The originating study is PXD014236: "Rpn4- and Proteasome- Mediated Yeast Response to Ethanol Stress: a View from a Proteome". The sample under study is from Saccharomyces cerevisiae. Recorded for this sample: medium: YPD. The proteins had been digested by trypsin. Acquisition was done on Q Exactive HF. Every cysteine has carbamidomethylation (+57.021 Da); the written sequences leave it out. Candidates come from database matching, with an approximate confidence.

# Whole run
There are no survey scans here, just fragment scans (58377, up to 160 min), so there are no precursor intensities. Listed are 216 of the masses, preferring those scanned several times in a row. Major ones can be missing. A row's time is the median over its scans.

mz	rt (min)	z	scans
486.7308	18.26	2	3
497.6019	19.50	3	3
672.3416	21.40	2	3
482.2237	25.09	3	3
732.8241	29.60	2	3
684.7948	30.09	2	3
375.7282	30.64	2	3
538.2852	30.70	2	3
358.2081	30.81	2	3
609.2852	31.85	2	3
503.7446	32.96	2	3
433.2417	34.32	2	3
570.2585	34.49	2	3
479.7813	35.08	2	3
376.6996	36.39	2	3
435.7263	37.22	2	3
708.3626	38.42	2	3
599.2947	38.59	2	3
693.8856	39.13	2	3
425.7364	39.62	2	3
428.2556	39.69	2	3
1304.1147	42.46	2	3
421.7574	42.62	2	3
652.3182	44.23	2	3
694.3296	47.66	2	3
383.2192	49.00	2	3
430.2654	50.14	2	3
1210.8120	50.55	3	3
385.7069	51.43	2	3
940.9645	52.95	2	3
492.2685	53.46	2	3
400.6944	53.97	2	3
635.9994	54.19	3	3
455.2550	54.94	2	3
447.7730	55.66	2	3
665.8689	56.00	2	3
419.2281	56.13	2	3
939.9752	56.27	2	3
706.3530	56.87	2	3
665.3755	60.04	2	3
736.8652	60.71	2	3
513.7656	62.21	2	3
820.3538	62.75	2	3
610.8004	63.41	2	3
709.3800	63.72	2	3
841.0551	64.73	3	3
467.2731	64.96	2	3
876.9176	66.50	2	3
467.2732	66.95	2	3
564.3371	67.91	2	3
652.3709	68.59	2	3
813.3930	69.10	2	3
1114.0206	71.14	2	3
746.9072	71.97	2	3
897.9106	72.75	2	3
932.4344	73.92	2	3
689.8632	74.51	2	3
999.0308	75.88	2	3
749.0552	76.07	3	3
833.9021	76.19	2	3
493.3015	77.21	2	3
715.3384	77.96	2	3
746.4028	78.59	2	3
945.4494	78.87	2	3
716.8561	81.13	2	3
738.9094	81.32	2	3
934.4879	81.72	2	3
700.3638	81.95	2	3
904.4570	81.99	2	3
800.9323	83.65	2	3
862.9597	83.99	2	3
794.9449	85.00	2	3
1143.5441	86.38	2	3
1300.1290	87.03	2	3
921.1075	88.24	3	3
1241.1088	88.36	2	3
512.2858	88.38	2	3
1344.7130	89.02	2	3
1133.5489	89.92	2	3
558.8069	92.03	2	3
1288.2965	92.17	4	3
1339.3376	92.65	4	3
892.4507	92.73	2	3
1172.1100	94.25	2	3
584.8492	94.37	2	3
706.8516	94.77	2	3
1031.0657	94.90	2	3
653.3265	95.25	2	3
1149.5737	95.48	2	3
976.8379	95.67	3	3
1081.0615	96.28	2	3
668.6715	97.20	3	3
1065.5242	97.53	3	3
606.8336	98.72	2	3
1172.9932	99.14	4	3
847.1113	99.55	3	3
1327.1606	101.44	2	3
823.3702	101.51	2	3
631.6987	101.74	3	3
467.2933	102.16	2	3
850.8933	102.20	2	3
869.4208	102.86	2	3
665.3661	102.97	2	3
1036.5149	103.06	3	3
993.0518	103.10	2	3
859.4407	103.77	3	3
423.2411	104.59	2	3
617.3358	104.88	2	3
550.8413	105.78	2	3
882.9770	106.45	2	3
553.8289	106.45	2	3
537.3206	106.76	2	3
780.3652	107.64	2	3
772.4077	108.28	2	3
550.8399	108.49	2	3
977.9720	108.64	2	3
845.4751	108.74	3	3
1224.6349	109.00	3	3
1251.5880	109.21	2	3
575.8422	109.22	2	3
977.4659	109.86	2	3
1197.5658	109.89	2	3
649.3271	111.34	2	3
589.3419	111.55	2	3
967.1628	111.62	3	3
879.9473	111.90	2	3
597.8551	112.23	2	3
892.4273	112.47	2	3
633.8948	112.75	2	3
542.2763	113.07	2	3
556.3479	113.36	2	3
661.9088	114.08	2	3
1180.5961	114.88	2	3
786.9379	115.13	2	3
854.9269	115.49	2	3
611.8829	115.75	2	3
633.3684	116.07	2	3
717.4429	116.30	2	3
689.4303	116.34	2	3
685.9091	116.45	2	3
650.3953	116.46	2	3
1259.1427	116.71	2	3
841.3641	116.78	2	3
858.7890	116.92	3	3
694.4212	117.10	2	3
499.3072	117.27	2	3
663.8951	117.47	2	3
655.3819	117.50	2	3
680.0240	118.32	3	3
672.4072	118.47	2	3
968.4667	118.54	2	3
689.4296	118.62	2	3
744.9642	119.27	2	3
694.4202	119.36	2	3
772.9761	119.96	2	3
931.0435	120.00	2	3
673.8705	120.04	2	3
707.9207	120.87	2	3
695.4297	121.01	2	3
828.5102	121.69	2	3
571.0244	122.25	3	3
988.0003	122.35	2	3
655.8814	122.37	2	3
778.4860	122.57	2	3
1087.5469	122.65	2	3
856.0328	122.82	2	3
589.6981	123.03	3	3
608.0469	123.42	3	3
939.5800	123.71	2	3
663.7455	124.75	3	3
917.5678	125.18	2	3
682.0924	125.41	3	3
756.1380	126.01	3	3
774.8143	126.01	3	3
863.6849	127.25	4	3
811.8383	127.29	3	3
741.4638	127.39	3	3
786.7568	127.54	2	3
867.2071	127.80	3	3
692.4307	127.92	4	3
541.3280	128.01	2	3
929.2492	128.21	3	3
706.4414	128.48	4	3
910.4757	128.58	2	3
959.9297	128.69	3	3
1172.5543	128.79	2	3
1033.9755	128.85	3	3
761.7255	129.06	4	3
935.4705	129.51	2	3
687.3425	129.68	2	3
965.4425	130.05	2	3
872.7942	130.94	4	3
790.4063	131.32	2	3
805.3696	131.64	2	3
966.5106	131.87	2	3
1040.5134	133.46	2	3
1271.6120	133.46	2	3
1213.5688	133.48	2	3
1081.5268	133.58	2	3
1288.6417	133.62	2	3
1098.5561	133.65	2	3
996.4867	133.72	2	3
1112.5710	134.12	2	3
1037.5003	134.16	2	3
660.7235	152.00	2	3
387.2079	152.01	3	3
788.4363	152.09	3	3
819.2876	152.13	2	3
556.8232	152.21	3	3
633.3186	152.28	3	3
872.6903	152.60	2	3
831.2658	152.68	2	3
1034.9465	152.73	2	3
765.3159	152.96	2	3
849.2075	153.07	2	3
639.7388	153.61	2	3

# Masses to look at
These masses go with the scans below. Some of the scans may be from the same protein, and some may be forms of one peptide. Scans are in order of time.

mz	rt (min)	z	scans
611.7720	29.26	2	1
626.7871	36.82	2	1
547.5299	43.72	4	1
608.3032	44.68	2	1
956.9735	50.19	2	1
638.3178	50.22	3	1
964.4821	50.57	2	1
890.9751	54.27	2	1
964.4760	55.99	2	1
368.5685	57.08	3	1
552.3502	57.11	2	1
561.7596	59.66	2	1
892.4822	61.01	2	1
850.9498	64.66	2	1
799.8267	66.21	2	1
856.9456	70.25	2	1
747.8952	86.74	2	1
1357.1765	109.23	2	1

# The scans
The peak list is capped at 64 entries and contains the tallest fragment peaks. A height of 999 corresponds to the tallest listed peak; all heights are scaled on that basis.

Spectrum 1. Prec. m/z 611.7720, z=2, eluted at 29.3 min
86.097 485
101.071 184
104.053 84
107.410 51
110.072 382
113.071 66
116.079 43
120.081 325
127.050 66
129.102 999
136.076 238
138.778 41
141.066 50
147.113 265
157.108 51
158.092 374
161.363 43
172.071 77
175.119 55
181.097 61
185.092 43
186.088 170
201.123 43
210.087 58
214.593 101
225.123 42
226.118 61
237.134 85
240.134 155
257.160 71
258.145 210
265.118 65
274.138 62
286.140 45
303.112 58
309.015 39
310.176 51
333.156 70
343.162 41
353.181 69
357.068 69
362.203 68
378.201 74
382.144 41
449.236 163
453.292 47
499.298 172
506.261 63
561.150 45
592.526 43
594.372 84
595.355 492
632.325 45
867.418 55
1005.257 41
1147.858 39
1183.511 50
Annotated peaks:
m/z 147.113: y1 +K
m/z 362.203: y3 +SQ
m/z 449.236: y4 +S
m/z 172.071: b2 +NG
m/z 303.112: b3 +M
m/z 129.102: y1-H2O
m/z 257.160: y2-H2O
m/z 258.145: y2-NH3
m/z 86.097: immonium L/I
m/z 101.071: immonium Q
m/z 104.053: immonium M
Leading candidate: NGMENDLSSQK
Confidence in the match: high
Alternative assignments: -
From: Nuclear migration protein NUM1 (NUM1, Q00402)

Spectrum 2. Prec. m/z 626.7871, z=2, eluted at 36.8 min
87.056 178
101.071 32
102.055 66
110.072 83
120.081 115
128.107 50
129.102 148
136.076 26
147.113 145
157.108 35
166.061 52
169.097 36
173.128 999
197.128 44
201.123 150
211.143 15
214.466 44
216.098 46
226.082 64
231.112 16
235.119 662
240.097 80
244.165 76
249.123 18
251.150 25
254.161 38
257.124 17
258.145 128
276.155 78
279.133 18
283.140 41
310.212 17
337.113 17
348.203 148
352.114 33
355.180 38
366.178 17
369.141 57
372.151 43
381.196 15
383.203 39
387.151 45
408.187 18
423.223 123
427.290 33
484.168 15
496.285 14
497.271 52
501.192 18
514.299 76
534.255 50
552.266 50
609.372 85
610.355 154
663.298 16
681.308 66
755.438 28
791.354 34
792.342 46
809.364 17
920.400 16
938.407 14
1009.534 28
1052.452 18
Annotated peaks:
m/z 147.113: y1 +K
m/z 276.155: y2 +E
m/z 423.223: y3 +F
m/z 552.266: y4 +E
m/z 681.308: y5 +E
m/z 809.364: y6 +Q
m/z 938.407: y7 +E
m/z 1052.452: y8 +N
m/z 201.123: b2 +SL
m/z 129.102: y1-H2O
m/z 258.145: y2-H2O
m/z 534.255: y4-H2O
m/z 663.298: y5-H2O
m/z 791.354: y6-H2O
m/z 792.342: y6-NH3
m/z 920.400: y7-H2O
m/z 173.128: a2
m/z 369.141: internal EQE-H2O
m/z 372.151: internal NEQ
m/z 387.151: internal EQE
m/z 501.192: internal NEQE
m/z 87.056: immonium N
m/z 101.071: immonium Q
m/z 102.055: immonium E
m/z 120.081: immonium F
Leading candidate: SLNEQEEFEK
Confidence in the match: very high
Alternative assignments: -
From: RNA polymerase-associated protein CTR9 (CTR9, P89105)

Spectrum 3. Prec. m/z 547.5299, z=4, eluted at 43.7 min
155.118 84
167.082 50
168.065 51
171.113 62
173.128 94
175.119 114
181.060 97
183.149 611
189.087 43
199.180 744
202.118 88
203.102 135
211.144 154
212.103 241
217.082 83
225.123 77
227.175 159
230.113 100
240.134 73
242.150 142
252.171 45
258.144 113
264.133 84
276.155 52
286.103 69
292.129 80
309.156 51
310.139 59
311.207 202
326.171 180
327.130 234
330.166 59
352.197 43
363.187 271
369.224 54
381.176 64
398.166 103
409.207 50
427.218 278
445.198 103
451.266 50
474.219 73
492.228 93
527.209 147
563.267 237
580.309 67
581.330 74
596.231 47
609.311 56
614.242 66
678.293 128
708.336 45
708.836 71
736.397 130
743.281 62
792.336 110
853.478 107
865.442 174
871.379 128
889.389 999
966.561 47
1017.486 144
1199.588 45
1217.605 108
Annotated peaks: no ion series assigned
Leading candidate: no reliable match

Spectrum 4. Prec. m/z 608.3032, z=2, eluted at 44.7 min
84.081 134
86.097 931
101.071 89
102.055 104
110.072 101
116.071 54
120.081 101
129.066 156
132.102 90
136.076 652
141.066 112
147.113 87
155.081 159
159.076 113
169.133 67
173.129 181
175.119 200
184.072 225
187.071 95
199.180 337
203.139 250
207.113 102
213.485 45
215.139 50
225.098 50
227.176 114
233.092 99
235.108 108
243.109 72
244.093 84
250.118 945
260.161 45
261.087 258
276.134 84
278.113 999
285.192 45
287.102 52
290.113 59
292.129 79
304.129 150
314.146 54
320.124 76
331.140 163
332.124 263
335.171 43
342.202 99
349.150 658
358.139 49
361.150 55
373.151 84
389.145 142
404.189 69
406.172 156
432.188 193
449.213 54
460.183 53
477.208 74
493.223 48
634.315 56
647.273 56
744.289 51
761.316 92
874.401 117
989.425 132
Annotated peaks:
m/z 175.119: y1 +R
m/z 404.189: y3 +ND
m/z 647.273: y5 +NE
m/z 761.316: y6 +N
m/z 874.401: y7 +L
m/z 989.425: y8 +D
m/z 227.176: b2 +IL
m/z 342.202: b3 +D
m/z 744.289: y6-NH3
m/z 199.180: a2
m/z 86.097: immonium L/I
m/z 102.055: immonium E
Leading candidate: ILDLNNENDR
Confidence in the match: very high
Alternative assignments: -
From: Nuclear migration protein NUM1 (NUM1, Q00402)

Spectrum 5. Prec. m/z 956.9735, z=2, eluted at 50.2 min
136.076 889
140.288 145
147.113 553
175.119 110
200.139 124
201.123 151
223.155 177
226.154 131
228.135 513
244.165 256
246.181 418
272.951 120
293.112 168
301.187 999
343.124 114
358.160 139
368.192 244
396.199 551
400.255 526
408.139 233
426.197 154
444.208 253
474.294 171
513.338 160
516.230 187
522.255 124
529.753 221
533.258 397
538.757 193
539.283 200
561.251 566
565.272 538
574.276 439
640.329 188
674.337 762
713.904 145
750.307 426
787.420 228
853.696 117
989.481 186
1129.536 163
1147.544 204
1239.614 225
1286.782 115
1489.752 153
Annotated peaks:
m/z 147.113: y1 +K
m/z 246.181: y2 +V
m/z 474.294: y4 +DL
m/z 1239.614: y11
m/z 1489.752: y13 +HL
m/z 561.251: b5
m/z 674.337: b6 +L
m/z 787.420: b7 +L
m/z 989.481: b9 +SD
m/z 538.757: b10++ +S
m/z 1147.544: b11 +A
m/z 574.276: b11++
m/z 529.753: b10-H2O++
m/z 1129.536: b11-H2O
m/z 565.272: b11-H2O++
m/z 533.258: a5
m/z 201.123: internal LS
m/z 293.112: internal YE
m/z 358.160: internal EDL
m/z 408.139: internal YED
m/z 136.076: immonium Y
Leading candidate: ATNHHLLSDSAYEDLVK
Confidence in the match: very high
Alternative assignments: -
From: Nuclear migration protein NUM1 (NUM1, Q00402)

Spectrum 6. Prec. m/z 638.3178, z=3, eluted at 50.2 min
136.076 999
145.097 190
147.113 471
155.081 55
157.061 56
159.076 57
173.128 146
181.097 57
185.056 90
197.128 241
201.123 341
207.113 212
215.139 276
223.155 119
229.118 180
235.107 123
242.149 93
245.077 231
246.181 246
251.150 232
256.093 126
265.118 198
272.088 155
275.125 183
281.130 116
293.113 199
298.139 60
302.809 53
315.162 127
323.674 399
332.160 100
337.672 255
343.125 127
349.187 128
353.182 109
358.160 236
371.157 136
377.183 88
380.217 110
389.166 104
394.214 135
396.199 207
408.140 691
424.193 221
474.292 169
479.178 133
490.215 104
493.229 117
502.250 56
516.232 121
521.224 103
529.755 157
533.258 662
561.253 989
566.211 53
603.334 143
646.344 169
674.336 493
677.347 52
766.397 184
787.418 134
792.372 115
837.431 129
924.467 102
Same neutral mass as scan 5, at another charge and at about the same time. The peaks in common include scan 5's b5, b6, b7, y1, y2 and y4.
Annotated peaks:
m/z 147.113: y1 +K
m/z 246.181: y2 +V
m/z 474.292: y4 +DL
m/z 603.334: y5 +E
m/z 766.397: y6 +Y
m/z 837.431: y7 +A
m/z 924.467: y8 +S
m/z 424.193: b4
m/z 561.253: b5 +H
m/z 281.130: b5++
m/z 674.336: b6 +L
m/z 337.672: b6++
m/z 787.418: b7 +L
m/z 394.214: b7++
m/z 155.081: b2-H2O
m/z 529.755: b10-H2O++
m/z 145.097: a2
m/z 396.199: a4
m/z 533.258: a5
m/z 646.344: a6
m/z 159.076: internal SA
m/z 173.128: internal LS-CO
m/z 201.123: internal LS
m/z 207.113: internal AY-CO
m/z 223.155: internal HL-CO
m/z 229.118: internal DL
m/z 235.107: internal AY
m/z 245.077: internal ED
m/z 251.150: internal HL
m/z 265.118: internal YE-CO
m/z 275.125: internal HH
m/z 293.113: internal YE
m/z 358.160: internal EDL
m/z 389.166: internal NHH
m/z 408.140: internal YED
m/z 479.178: internal AYED
m/z 490.215: internal TNHH
m/z 502.250: internal NHHL
m/z 521.224: internal YEDL
m/z 136.076: immonium Y
Leading candidate: ATNHHLLSDSAYEDLVK
Confidence in the match: very high
Alternative assignments: -
From: Nuclear migration protein NUM1 (NUM1, Q00402)

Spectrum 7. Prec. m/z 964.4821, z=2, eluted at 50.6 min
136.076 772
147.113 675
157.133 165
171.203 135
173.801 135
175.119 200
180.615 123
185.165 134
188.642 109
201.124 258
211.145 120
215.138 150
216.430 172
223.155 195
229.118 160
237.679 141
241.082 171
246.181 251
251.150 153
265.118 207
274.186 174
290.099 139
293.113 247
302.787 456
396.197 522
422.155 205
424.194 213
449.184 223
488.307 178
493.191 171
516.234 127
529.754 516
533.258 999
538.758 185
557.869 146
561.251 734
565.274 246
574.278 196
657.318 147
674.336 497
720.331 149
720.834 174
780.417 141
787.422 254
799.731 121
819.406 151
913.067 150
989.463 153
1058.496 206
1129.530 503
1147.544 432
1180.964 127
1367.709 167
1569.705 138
Annotated peaks:
m/z 147.113: y1 +K
m/z 246.181: y2 +V
m/z 488.307: y4 +EL
m/z 780.417: y6 +YE
m/z 424.194: b4
m/z 561.251: b5 +H
m/z 674.336: b6 +L
m/z 787.422: b7 +L
m/z 538.758: b10++ +SDS
m/z 1147.544: b11 +A
m/z 574.278: b11++
m/z 720.331: b13++ +YE
m/z 1058.496: b10-H2O
m/z 529.754: b10-H2O++
m/z 1129.530: b11-H2O
m/z 565.274: b11-H2O++
m/z 396.197: a4
m/z 533.258: a5
m/z 201.124: internal LS
m/z 223.155: internal HL-CO
m/z 251.150: internal HL
m/z 265.118: internal YE-CO
m/z 290.099: internal SDS
m/z 293.113: internal YE
m/z 422.155: internal YEE
m/z 493.191: internal AYEE
m/z 136.076: immonium Y
m/z 720.834: b13++ isotope
Leading candidate: ATNHHLLSDSAYEELVK selected as M+1
Confidence in the match: very high
Alternative assignments: -
From: Nuclear migration protein NUM1 (NUM1, Q00402)

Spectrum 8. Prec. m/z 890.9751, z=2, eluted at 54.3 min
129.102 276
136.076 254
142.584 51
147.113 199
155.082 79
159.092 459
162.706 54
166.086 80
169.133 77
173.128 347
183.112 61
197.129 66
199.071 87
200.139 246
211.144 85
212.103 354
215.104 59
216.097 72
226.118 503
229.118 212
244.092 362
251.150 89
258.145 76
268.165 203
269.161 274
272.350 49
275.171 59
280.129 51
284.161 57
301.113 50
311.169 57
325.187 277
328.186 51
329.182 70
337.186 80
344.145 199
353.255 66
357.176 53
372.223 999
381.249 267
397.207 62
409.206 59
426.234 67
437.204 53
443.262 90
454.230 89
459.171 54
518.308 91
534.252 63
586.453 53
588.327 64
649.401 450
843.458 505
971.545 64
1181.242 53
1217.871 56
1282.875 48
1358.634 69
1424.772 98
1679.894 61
Annotated peaks:
m/z 147.113: y1 +K
m/z 534.252: y5
m/z 843.458: y8 +PIV
m/z 971.545: y9 +K
m/z 1424.772: y13
m/z 244.092: b2 +EN
m/z 357.176: b3 +L
m/z 454.230: b4 +P
m/z 129.102: y1-H2O
m/z 437.204: b4-NH3
m/z 216.097: a2
m/z 329.182: a3
m/z 426.234: a4
Leading candidate: ENLPNLEKPIVDNASK
Confidence in the match: high
Alternative assignments: -
From: Nuclear migration protein NUM1 (NUM1, Q00402)

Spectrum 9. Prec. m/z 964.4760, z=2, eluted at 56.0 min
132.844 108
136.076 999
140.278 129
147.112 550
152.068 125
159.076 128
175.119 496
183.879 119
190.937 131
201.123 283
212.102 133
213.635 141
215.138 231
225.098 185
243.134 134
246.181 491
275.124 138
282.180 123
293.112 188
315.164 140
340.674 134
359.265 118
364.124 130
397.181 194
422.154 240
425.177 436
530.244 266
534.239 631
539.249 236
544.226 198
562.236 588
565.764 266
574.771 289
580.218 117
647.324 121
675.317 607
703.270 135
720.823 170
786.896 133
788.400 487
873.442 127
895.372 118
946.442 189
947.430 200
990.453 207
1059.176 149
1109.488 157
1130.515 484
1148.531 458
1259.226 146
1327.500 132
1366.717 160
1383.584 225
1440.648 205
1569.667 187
Annotated peaks:
m/z 147.112: y1 +K
m/z 246.181: y2 +V
m/z 359.265: y3 +L
m/z 1366.717: y12
m/z 425.177: b4
m/z 562.236: b5 +H
m/z 675.317: b6 +L
m/z 788.400: b7 +L
m/z 990.453: b9 +SD
m/z 539.249: b10++ +S
m/z 1148.531: b11 +A
m/z 574.771: b11++
m/z 1440.648: b13 +YE
m/z 720.823: b13++
m/z 1569.667: b14 +E
m/z 544.226: b5-H2O
m/z 530.244: b10-H2O++
m/z 1130.515: b11-H2O
m/z 565.764: b11-H2O++
m/z 397.181: a4
m/z 534.239: a5
m/z 647.324: a6
m/z 159.076: internal SA
m/z 201.123: internal LS
m/z 215.138: internal EL-CO
m/z 243.134: internal EL
m/z 275.124: internal HH
m/z 293.112: internal YE
m/z 422.154: internal YEE
m/z 136.076: immonium Y
Leading candidate: ATDHHLLSDSAYEELVK
Confidence in the match: very high
Alternative assignments: -
From: Nuclear migration protein NUM1 (NUM1, Q00402)

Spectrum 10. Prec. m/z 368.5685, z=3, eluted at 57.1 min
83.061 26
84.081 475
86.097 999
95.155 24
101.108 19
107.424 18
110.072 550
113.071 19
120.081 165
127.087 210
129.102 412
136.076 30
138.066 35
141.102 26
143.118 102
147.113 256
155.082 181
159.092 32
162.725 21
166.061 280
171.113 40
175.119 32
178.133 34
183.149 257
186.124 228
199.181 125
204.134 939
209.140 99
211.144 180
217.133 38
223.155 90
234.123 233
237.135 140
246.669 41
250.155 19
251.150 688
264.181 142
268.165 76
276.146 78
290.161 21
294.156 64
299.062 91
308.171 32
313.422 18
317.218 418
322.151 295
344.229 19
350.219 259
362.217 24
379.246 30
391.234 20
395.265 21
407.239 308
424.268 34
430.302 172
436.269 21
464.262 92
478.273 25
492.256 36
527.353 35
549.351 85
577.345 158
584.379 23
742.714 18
Annotated peaks:
m/z 147.113: y1 +K
m/z 204.134: y2 +G
m/z 317.218: y3 +I
m/z 430.302: y4 +L
m/z 527.353: y5 +P
m/z 264.181: y5++
m/z 584.379: y6 +G
m/z 251.150: b2 +IH
m/z 350.219: b3 +V
m/z 407.239: b4 +G
m/z 577.345: b6 +IG
m/z 129.102: y1-H2O
m/z 186.124: y2-H2O
m/z 223.155: a2
m/z 379.246: a4
m/z 549.351: a6
m/z 127.087: internal GP-CO
m/z 143.118: internal GI-CO
m/z 155.082: internal GP
m/z 171.113: internal GI
m/z 183.149: internal PL-CO
m/z 209.140: internal HV-CO
m/z 211.144: internal PL
m/z 237.135: internal HV
m/z 268.165: internal IGP
m/z 294.156: internal HVG
m/z 84.081: immonium K-NH3
m/z 86.097: immonium L/I
m/z 101.108: immonium K
m/z 110.072: immonium H
Leading candidate: IHVGIGPLIGK
Confidence in the match: very high
Alternative assignments: -
From: Protein TOM71 (TOM71, P38825)

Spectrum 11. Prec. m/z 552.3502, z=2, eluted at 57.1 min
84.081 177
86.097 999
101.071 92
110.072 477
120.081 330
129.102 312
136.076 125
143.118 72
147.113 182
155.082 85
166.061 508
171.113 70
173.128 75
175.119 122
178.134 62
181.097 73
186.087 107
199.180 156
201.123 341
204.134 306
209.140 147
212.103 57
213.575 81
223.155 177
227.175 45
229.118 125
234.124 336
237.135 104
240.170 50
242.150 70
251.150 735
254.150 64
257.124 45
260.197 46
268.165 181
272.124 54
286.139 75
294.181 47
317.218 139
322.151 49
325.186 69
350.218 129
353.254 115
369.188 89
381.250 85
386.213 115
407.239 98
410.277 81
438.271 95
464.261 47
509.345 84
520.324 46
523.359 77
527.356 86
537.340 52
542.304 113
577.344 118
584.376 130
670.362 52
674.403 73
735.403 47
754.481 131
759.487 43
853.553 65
The same neutral mass as scan 10, in a different charge state and at about the same time. Recurring here: that scan's b3, b4, b6, y1, y2, y3, y5 and y6.
Annotated peaks:
m/z 147.113: y1 +K
m/z 204.134: y2 +G
m/z 317.218: y3 +I
m/z 527.356: y5 +PL
m/z 584.376: y6 +G
m/z 754.481: y8 +GI
m/z 853.553: y9 +V
m/z 251.150: b2 +IH
m/z 350.218: b3 +V
m/z 407.239: b4 +G
m/z 520.324: b5 +I
m/z 577.344: b6 +G
m/z 674.403: b7 +P
m/z 129.102: y1-H2O
m/z 223.155: a2
m/z 143.118: internal GI-CO
m/z 155.082: internal GP
m/z 171.113: internal GI
m/z 199.180: internal LI-CO
m/z 209.140: internal HV-CO
m/z 227.175: internal LI
m/z 237.135: internal HV
m/z 268.165: internal IGP
m/z 325.186: internal GIGP
m/z 381.250: internal IGPL
m/z 84.081: immonium K-NH3
m/z 86.097: immonium L/I
m/z 110.072: immonium H
Leading candidate: IHVGIGPLIGK
Confidence in the match: very high
Alternative assignments: -
From: Protein TOM71 (TOM71, P38825)

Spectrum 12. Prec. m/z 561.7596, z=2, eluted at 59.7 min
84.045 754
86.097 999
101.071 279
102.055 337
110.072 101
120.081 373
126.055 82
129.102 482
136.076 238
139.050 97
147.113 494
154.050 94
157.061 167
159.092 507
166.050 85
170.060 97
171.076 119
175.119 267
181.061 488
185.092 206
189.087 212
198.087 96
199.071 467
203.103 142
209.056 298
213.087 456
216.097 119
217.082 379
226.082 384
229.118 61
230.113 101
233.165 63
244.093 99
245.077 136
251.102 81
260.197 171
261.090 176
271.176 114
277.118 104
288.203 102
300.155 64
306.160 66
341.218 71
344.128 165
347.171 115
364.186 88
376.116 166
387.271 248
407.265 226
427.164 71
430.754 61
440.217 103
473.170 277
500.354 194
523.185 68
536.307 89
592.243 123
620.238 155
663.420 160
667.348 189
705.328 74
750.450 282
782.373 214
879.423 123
Annotated peaks:
m/z 147.113: y1 +K
m/z 260.197: y2 +L
m/z 407.265: y3 +F
m/z 536.307: y4 +E
m/z 667.348: y5 +M
m/z 782.373: y6 +D
m/z 879.423: y7 +P
m/z 440.217: y7++
m/z 244.093: b2 +EN
m/z 129.102: y1-H2O
m/z 226.082: b2-H2O
m/z 102.055: a1
m/z 216.097: a2
m/z 344.128: internal PDM
m/z 376.116: internal DME
m/z 473.170: internal PDME
m/z 523.185: internal DMEF
m/z 620.238: internal PDMEF
m/z 84.045: immonium E-H2O
m/z 86.097: immonium L/I
m/z 120.081: immonium F
Leading candidate: ENPDMEFLK
Confidence in the match: very high
Alternative assignments: -
From: Nuclear migration protein NUM1 (NUM1, Q00402)
Apparently also in the isolation window: DEQSYIVIR (2+, m/z 561.79): y1 175.119, b2 245.077, y2 288.203, y3 387.271, y4 500.354, y5 663.420, y6 750.450

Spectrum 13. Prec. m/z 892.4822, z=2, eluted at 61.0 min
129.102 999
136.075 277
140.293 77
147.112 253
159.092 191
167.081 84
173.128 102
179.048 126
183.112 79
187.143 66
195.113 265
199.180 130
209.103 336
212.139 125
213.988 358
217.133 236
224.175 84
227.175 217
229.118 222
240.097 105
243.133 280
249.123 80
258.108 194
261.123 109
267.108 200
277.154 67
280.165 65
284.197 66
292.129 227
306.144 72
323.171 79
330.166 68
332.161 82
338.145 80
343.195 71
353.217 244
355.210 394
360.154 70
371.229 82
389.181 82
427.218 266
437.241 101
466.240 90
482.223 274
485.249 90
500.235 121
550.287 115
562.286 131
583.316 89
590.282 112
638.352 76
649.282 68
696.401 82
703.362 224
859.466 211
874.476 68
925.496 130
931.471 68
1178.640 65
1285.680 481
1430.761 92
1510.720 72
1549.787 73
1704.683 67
Annotated peaks:
m/z 147.112: y1 +K
m/z 355.210: y3 +HA
m/z 583.316: y5 +VE
m/z 696.401: y6 +L
m/z 859.466: y7 +Y
m/z 1285.680: y11
m/z 371.229: b3 +KLE
m/z 925.496: b8
m/z 129.102: y1-H2O
m/z 466.240: y4-H2O
m/z 224.175: b2-H2O
m/z 353.217: b3-H2O
m/z 1549.787: b13-NH3
m/z 330.166: internal SLE
m/z 338.145: internal EHA
m/z 427.218: internal PSLE
m/z 590.282: internal PSLEY
m/z 703.362: internal PSLEYL
m/z 136.075: immonium Y
Leading candidate: KLEQPSLEYLVEHAK
Confidence in the match: very high
Alternative assignments: -
From: Nuclear migration protein NUM1 (NUM1, Q00402)

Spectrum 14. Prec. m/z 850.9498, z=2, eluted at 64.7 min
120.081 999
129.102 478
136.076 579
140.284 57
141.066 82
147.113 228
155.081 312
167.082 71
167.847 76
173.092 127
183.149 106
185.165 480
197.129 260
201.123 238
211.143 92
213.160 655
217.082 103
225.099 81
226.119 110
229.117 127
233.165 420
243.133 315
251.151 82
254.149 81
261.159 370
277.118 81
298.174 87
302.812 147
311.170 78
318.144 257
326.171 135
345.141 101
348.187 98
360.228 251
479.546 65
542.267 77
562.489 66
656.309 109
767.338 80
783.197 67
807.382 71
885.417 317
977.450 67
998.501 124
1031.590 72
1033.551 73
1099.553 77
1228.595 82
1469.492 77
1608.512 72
Annotated peaks:
m/z 147.113: y1 +K
m/z 261.159: y2 +N
m/z 348.187: y3 +S
m/z 542.267: y5 +GH
m/z 656.309: y6 +N
m/z 885.417: y8 +TQ
m/z 998.501: y9 +L
m/z 1099.553: y10 +T
m/z 1228.595: y11 +E
m/z 213.160: b2 +VL
m/z 360.228: b3 +F
m/z 129.102: y1-H2O
m/z 767.338: y7-NH3
m/z 185.165: a2
m/z 225.099: internal HS
m/z 243.133: internal LE
m/z 120.081: immonium F
Leading candidate: VLFLETLTQNGHSNK
Confidence in the match: very high
Alternative assignments: -
From: Leucine aminopeptidase 2 (LAP2, Q10740)

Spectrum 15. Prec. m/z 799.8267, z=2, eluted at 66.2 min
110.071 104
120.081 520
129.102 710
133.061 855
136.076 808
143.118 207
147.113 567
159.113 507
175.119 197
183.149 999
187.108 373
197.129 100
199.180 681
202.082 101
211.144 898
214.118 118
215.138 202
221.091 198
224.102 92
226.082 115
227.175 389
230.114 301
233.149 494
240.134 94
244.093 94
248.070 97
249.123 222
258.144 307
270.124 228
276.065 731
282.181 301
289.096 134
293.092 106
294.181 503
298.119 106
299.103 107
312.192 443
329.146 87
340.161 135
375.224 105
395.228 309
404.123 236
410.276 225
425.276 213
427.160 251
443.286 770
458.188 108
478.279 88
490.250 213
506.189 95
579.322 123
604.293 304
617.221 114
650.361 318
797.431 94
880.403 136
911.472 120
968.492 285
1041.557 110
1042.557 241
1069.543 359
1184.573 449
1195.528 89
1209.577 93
Annotated peaks:
m/z 147.113: y1 +K
m/z 375.224: y3 +VE
m/z 490.250: y4 +D
m/z 604.293: y5 +N
m/z 880.403: y7 +FE
m/z 1195.528: y9 +WE
m/z 276.065: b2 +DC
m/z 404.123: b3 +Q
m/z 129.102: y1-H2O
m/z 258.144: y2-H2O
m/z 248.070: a2
m/z 120.081: immonium F
Leading candidate: DCQWEFENDVEK
Confidence in the match: very high
Alternative assignments: -
From: Leucine aminopeptidase 2 (LAP2, Q10740)

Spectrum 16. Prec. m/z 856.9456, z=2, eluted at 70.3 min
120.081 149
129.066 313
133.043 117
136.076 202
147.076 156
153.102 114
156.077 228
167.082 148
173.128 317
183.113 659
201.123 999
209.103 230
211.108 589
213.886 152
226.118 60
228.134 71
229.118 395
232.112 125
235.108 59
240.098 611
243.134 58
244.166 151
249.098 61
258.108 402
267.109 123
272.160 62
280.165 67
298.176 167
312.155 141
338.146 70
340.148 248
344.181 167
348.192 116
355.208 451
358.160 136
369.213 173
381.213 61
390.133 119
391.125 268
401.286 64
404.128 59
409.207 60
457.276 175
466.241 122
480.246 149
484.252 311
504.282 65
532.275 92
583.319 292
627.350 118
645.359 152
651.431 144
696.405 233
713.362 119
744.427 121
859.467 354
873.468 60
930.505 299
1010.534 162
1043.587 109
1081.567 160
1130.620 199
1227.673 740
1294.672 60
Annotated peaks:
m/z 355.208: y3 +HAK
m/z 484.252: y4 +E
m/z 583.319: y5 +V
m/z 696.405: y6 +L
m/z 859.467: y7 +Y
m/z 930.505: y8 +A
m/z 1043.587: y9 +L
m/z 1130.620: y10 +S
m/z 1227.673: y11 +P
m/z 229.118: b2 +EV
m/z 358.160: b3 +E
m/z 466.241: y4-H2O
m/z 211.108: b2-H2O
m/z 340.148: b3-H2O
m/z 201.123: a2
m/z 209.103: internal HA
m/z 226.118: internal QP
m/z 235.108: internal AY
m/z 240.098: internal EQ-H2O
m/z 249.098: internal EH-H2O
m/z 258.108: internal EQ
m/z 267.109: internal EH
m/z 272.160: internal SLA
m/z 280.165: internal PSL-H2O
m/z 298.176: internal PSL
m/z 338.146: internal EHA
m/z 348.192: internal LAY
m/z 369.213: internal PSLA
m/z 532.275: internal PSLAY
m/z 645.359: internal PSLAYL
m/z 136.076: immonium Y
Leading candidate: EVEQPSLAYLVEHAK
Confidence in the match: very high
Alternative assignments: -
From: Nuclear migration protein NUM1 (NUM1, Q00402)

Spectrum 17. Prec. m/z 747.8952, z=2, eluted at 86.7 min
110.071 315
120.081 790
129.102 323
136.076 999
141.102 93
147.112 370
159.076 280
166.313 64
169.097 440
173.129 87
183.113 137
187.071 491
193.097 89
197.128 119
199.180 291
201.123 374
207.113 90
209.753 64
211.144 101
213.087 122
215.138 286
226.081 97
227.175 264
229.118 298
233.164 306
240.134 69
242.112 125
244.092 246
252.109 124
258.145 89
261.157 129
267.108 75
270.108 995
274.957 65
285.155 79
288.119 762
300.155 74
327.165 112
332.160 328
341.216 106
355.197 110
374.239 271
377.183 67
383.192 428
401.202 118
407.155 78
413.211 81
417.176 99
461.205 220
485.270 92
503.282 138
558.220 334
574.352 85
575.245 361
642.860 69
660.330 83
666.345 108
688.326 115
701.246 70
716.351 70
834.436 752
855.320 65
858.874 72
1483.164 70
Annotated peaks:
m/z 147.112: y1 +K
m/z 374.239: y3 +NI
m/z 503.282: y4 +E
m/z 666.345: y5 +Y
m/z 834.436: y7 +PA
m/z 187.071: b2 +DA
m/z 288.119: b3 +T
m/z 401.202: b4 +I
m/z 129.102: y1-H2O
m/z 485.270: y4-H2O
m/z 270.108: b3-H2O
m/z 383.192: b4-H2O
m/z 159.076: a2
m/z 141.102: internal PA-CO
m/z 169.097: internal PA
m/z 197.128: internal TI-H2O
m/z 211.144: internal IP
m/z 215.138: internal TI
m/z 226.081: internal EN-H2O
m/z 233.164: internal IF-CO
m/z 244.092: internal EN
m/z 261.157: internal IF
m/z 332.160: internal PAY
m/z 407.155: internal YEN
m/z 461.205: internal PAYE
m/z 575.245: internal PAYEN
m/z 688.326: internal PAYENI
m/z 120.081: immonium F
m/z 136.076: immonium Y
Leading candidate: DATIFIPAYENIK
Confidence in the match: very high
Alternative assignments: -
From: Nuclear migration protein NUM1 (NUM1, Q00402)

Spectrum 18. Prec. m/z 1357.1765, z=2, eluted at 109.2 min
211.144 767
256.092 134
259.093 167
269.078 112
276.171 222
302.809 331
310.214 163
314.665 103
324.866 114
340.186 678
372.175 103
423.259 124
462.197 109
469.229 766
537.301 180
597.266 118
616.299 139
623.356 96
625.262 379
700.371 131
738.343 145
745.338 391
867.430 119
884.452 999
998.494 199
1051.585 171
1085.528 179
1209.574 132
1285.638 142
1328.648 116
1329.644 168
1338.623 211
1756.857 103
Annotated peaks:
m/z 423.259: y3 +YLK
m/z 537.301: y4 +N
m/z 700.371: y5 +Y
m/z 884.452: y7 +PS
m/z 998.494: y8 +N
m/z 1085.528: y9 +S
m/z 1285.638: y11 +SL
m/z 310.214: b3 +VLP
m/z 867.430: y7-NH3
m/z 340.186: internal PLE
m/z 372.175: internal LEE
m/z 462.197: internal NPSY
m/z 469.229: internal PLEE
m/z 616.299: internal PLEEF
m/z 625.262: internal PSYNY
m/z 738.343: internal PSYNYL
m/z 745.338: internal PLEEFE
Leading candidate: VLPLEEFENLNESLSNPSYNYLK selected as M+1
Confidence in the match: high
Alternative assignments: -
From: Nuclear migration protein NUM1 (NUM1, Q00402)

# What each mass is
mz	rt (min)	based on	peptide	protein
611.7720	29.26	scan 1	NGMENDLSSQK	NUM1
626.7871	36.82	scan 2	SLNEQEEFEK	CTR9
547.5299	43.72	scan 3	unknown	-
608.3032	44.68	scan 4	ILDLNNENDR	NUM1
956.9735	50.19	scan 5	ATNHHLLSDSAYEDLVK	NUM1
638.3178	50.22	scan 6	ATNHHLLSDSAYEDLVK	NUM1
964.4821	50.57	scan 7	ATNHHLLSDSAYEELVK selected as M+1	NUM1
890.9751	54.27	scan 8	ENLPNLEKPIVDNASK	NUM1
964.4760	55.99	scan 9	ATDHHLLSDSAYEELVK	NUM1
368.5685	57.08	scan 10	IHVGIGPLIGK	TOM71
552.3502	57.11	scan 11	IHVGIGPLIGK	TOM71
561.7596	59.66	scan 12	ENPDMEFLK	NUM1
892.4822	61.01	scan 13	KLEQPSLEYLVEHAK	NUM1
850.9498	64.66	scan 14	VLFLETLTQNGHSNK	LAP2
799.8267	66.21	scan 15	DCQWEFENDVEK	LAP2
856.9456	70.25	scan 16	EVEQPSLAYLVEHAK	NUM1
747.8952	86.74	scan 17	DATIFIPAYENIK	NUM1
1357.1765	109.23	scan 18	VLPLEEFENLNESLSNPSYNYLK selected as M+1	NUM1

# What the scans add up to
- Scans 1, 4, 5, 6, 7, 8, 9, 12, 13, 16, 17 and 18: 11 peptides of Nuclear migration protein NUM1 (NUM1, Q00402). These scans cover residues 210-220, 234-243, 417-439, 604-620, 623-631, 653-667, 724-738, 810-826, 1066-1082, 1612-1627 and 2169-2181 of its 2748 residues.
- Scans 14 and 15: 2 peptides of Leucine aminopeptidase 2 (LAP2, Q10740). These scans cover residues 273-284 and 551-565 of its 671 residues.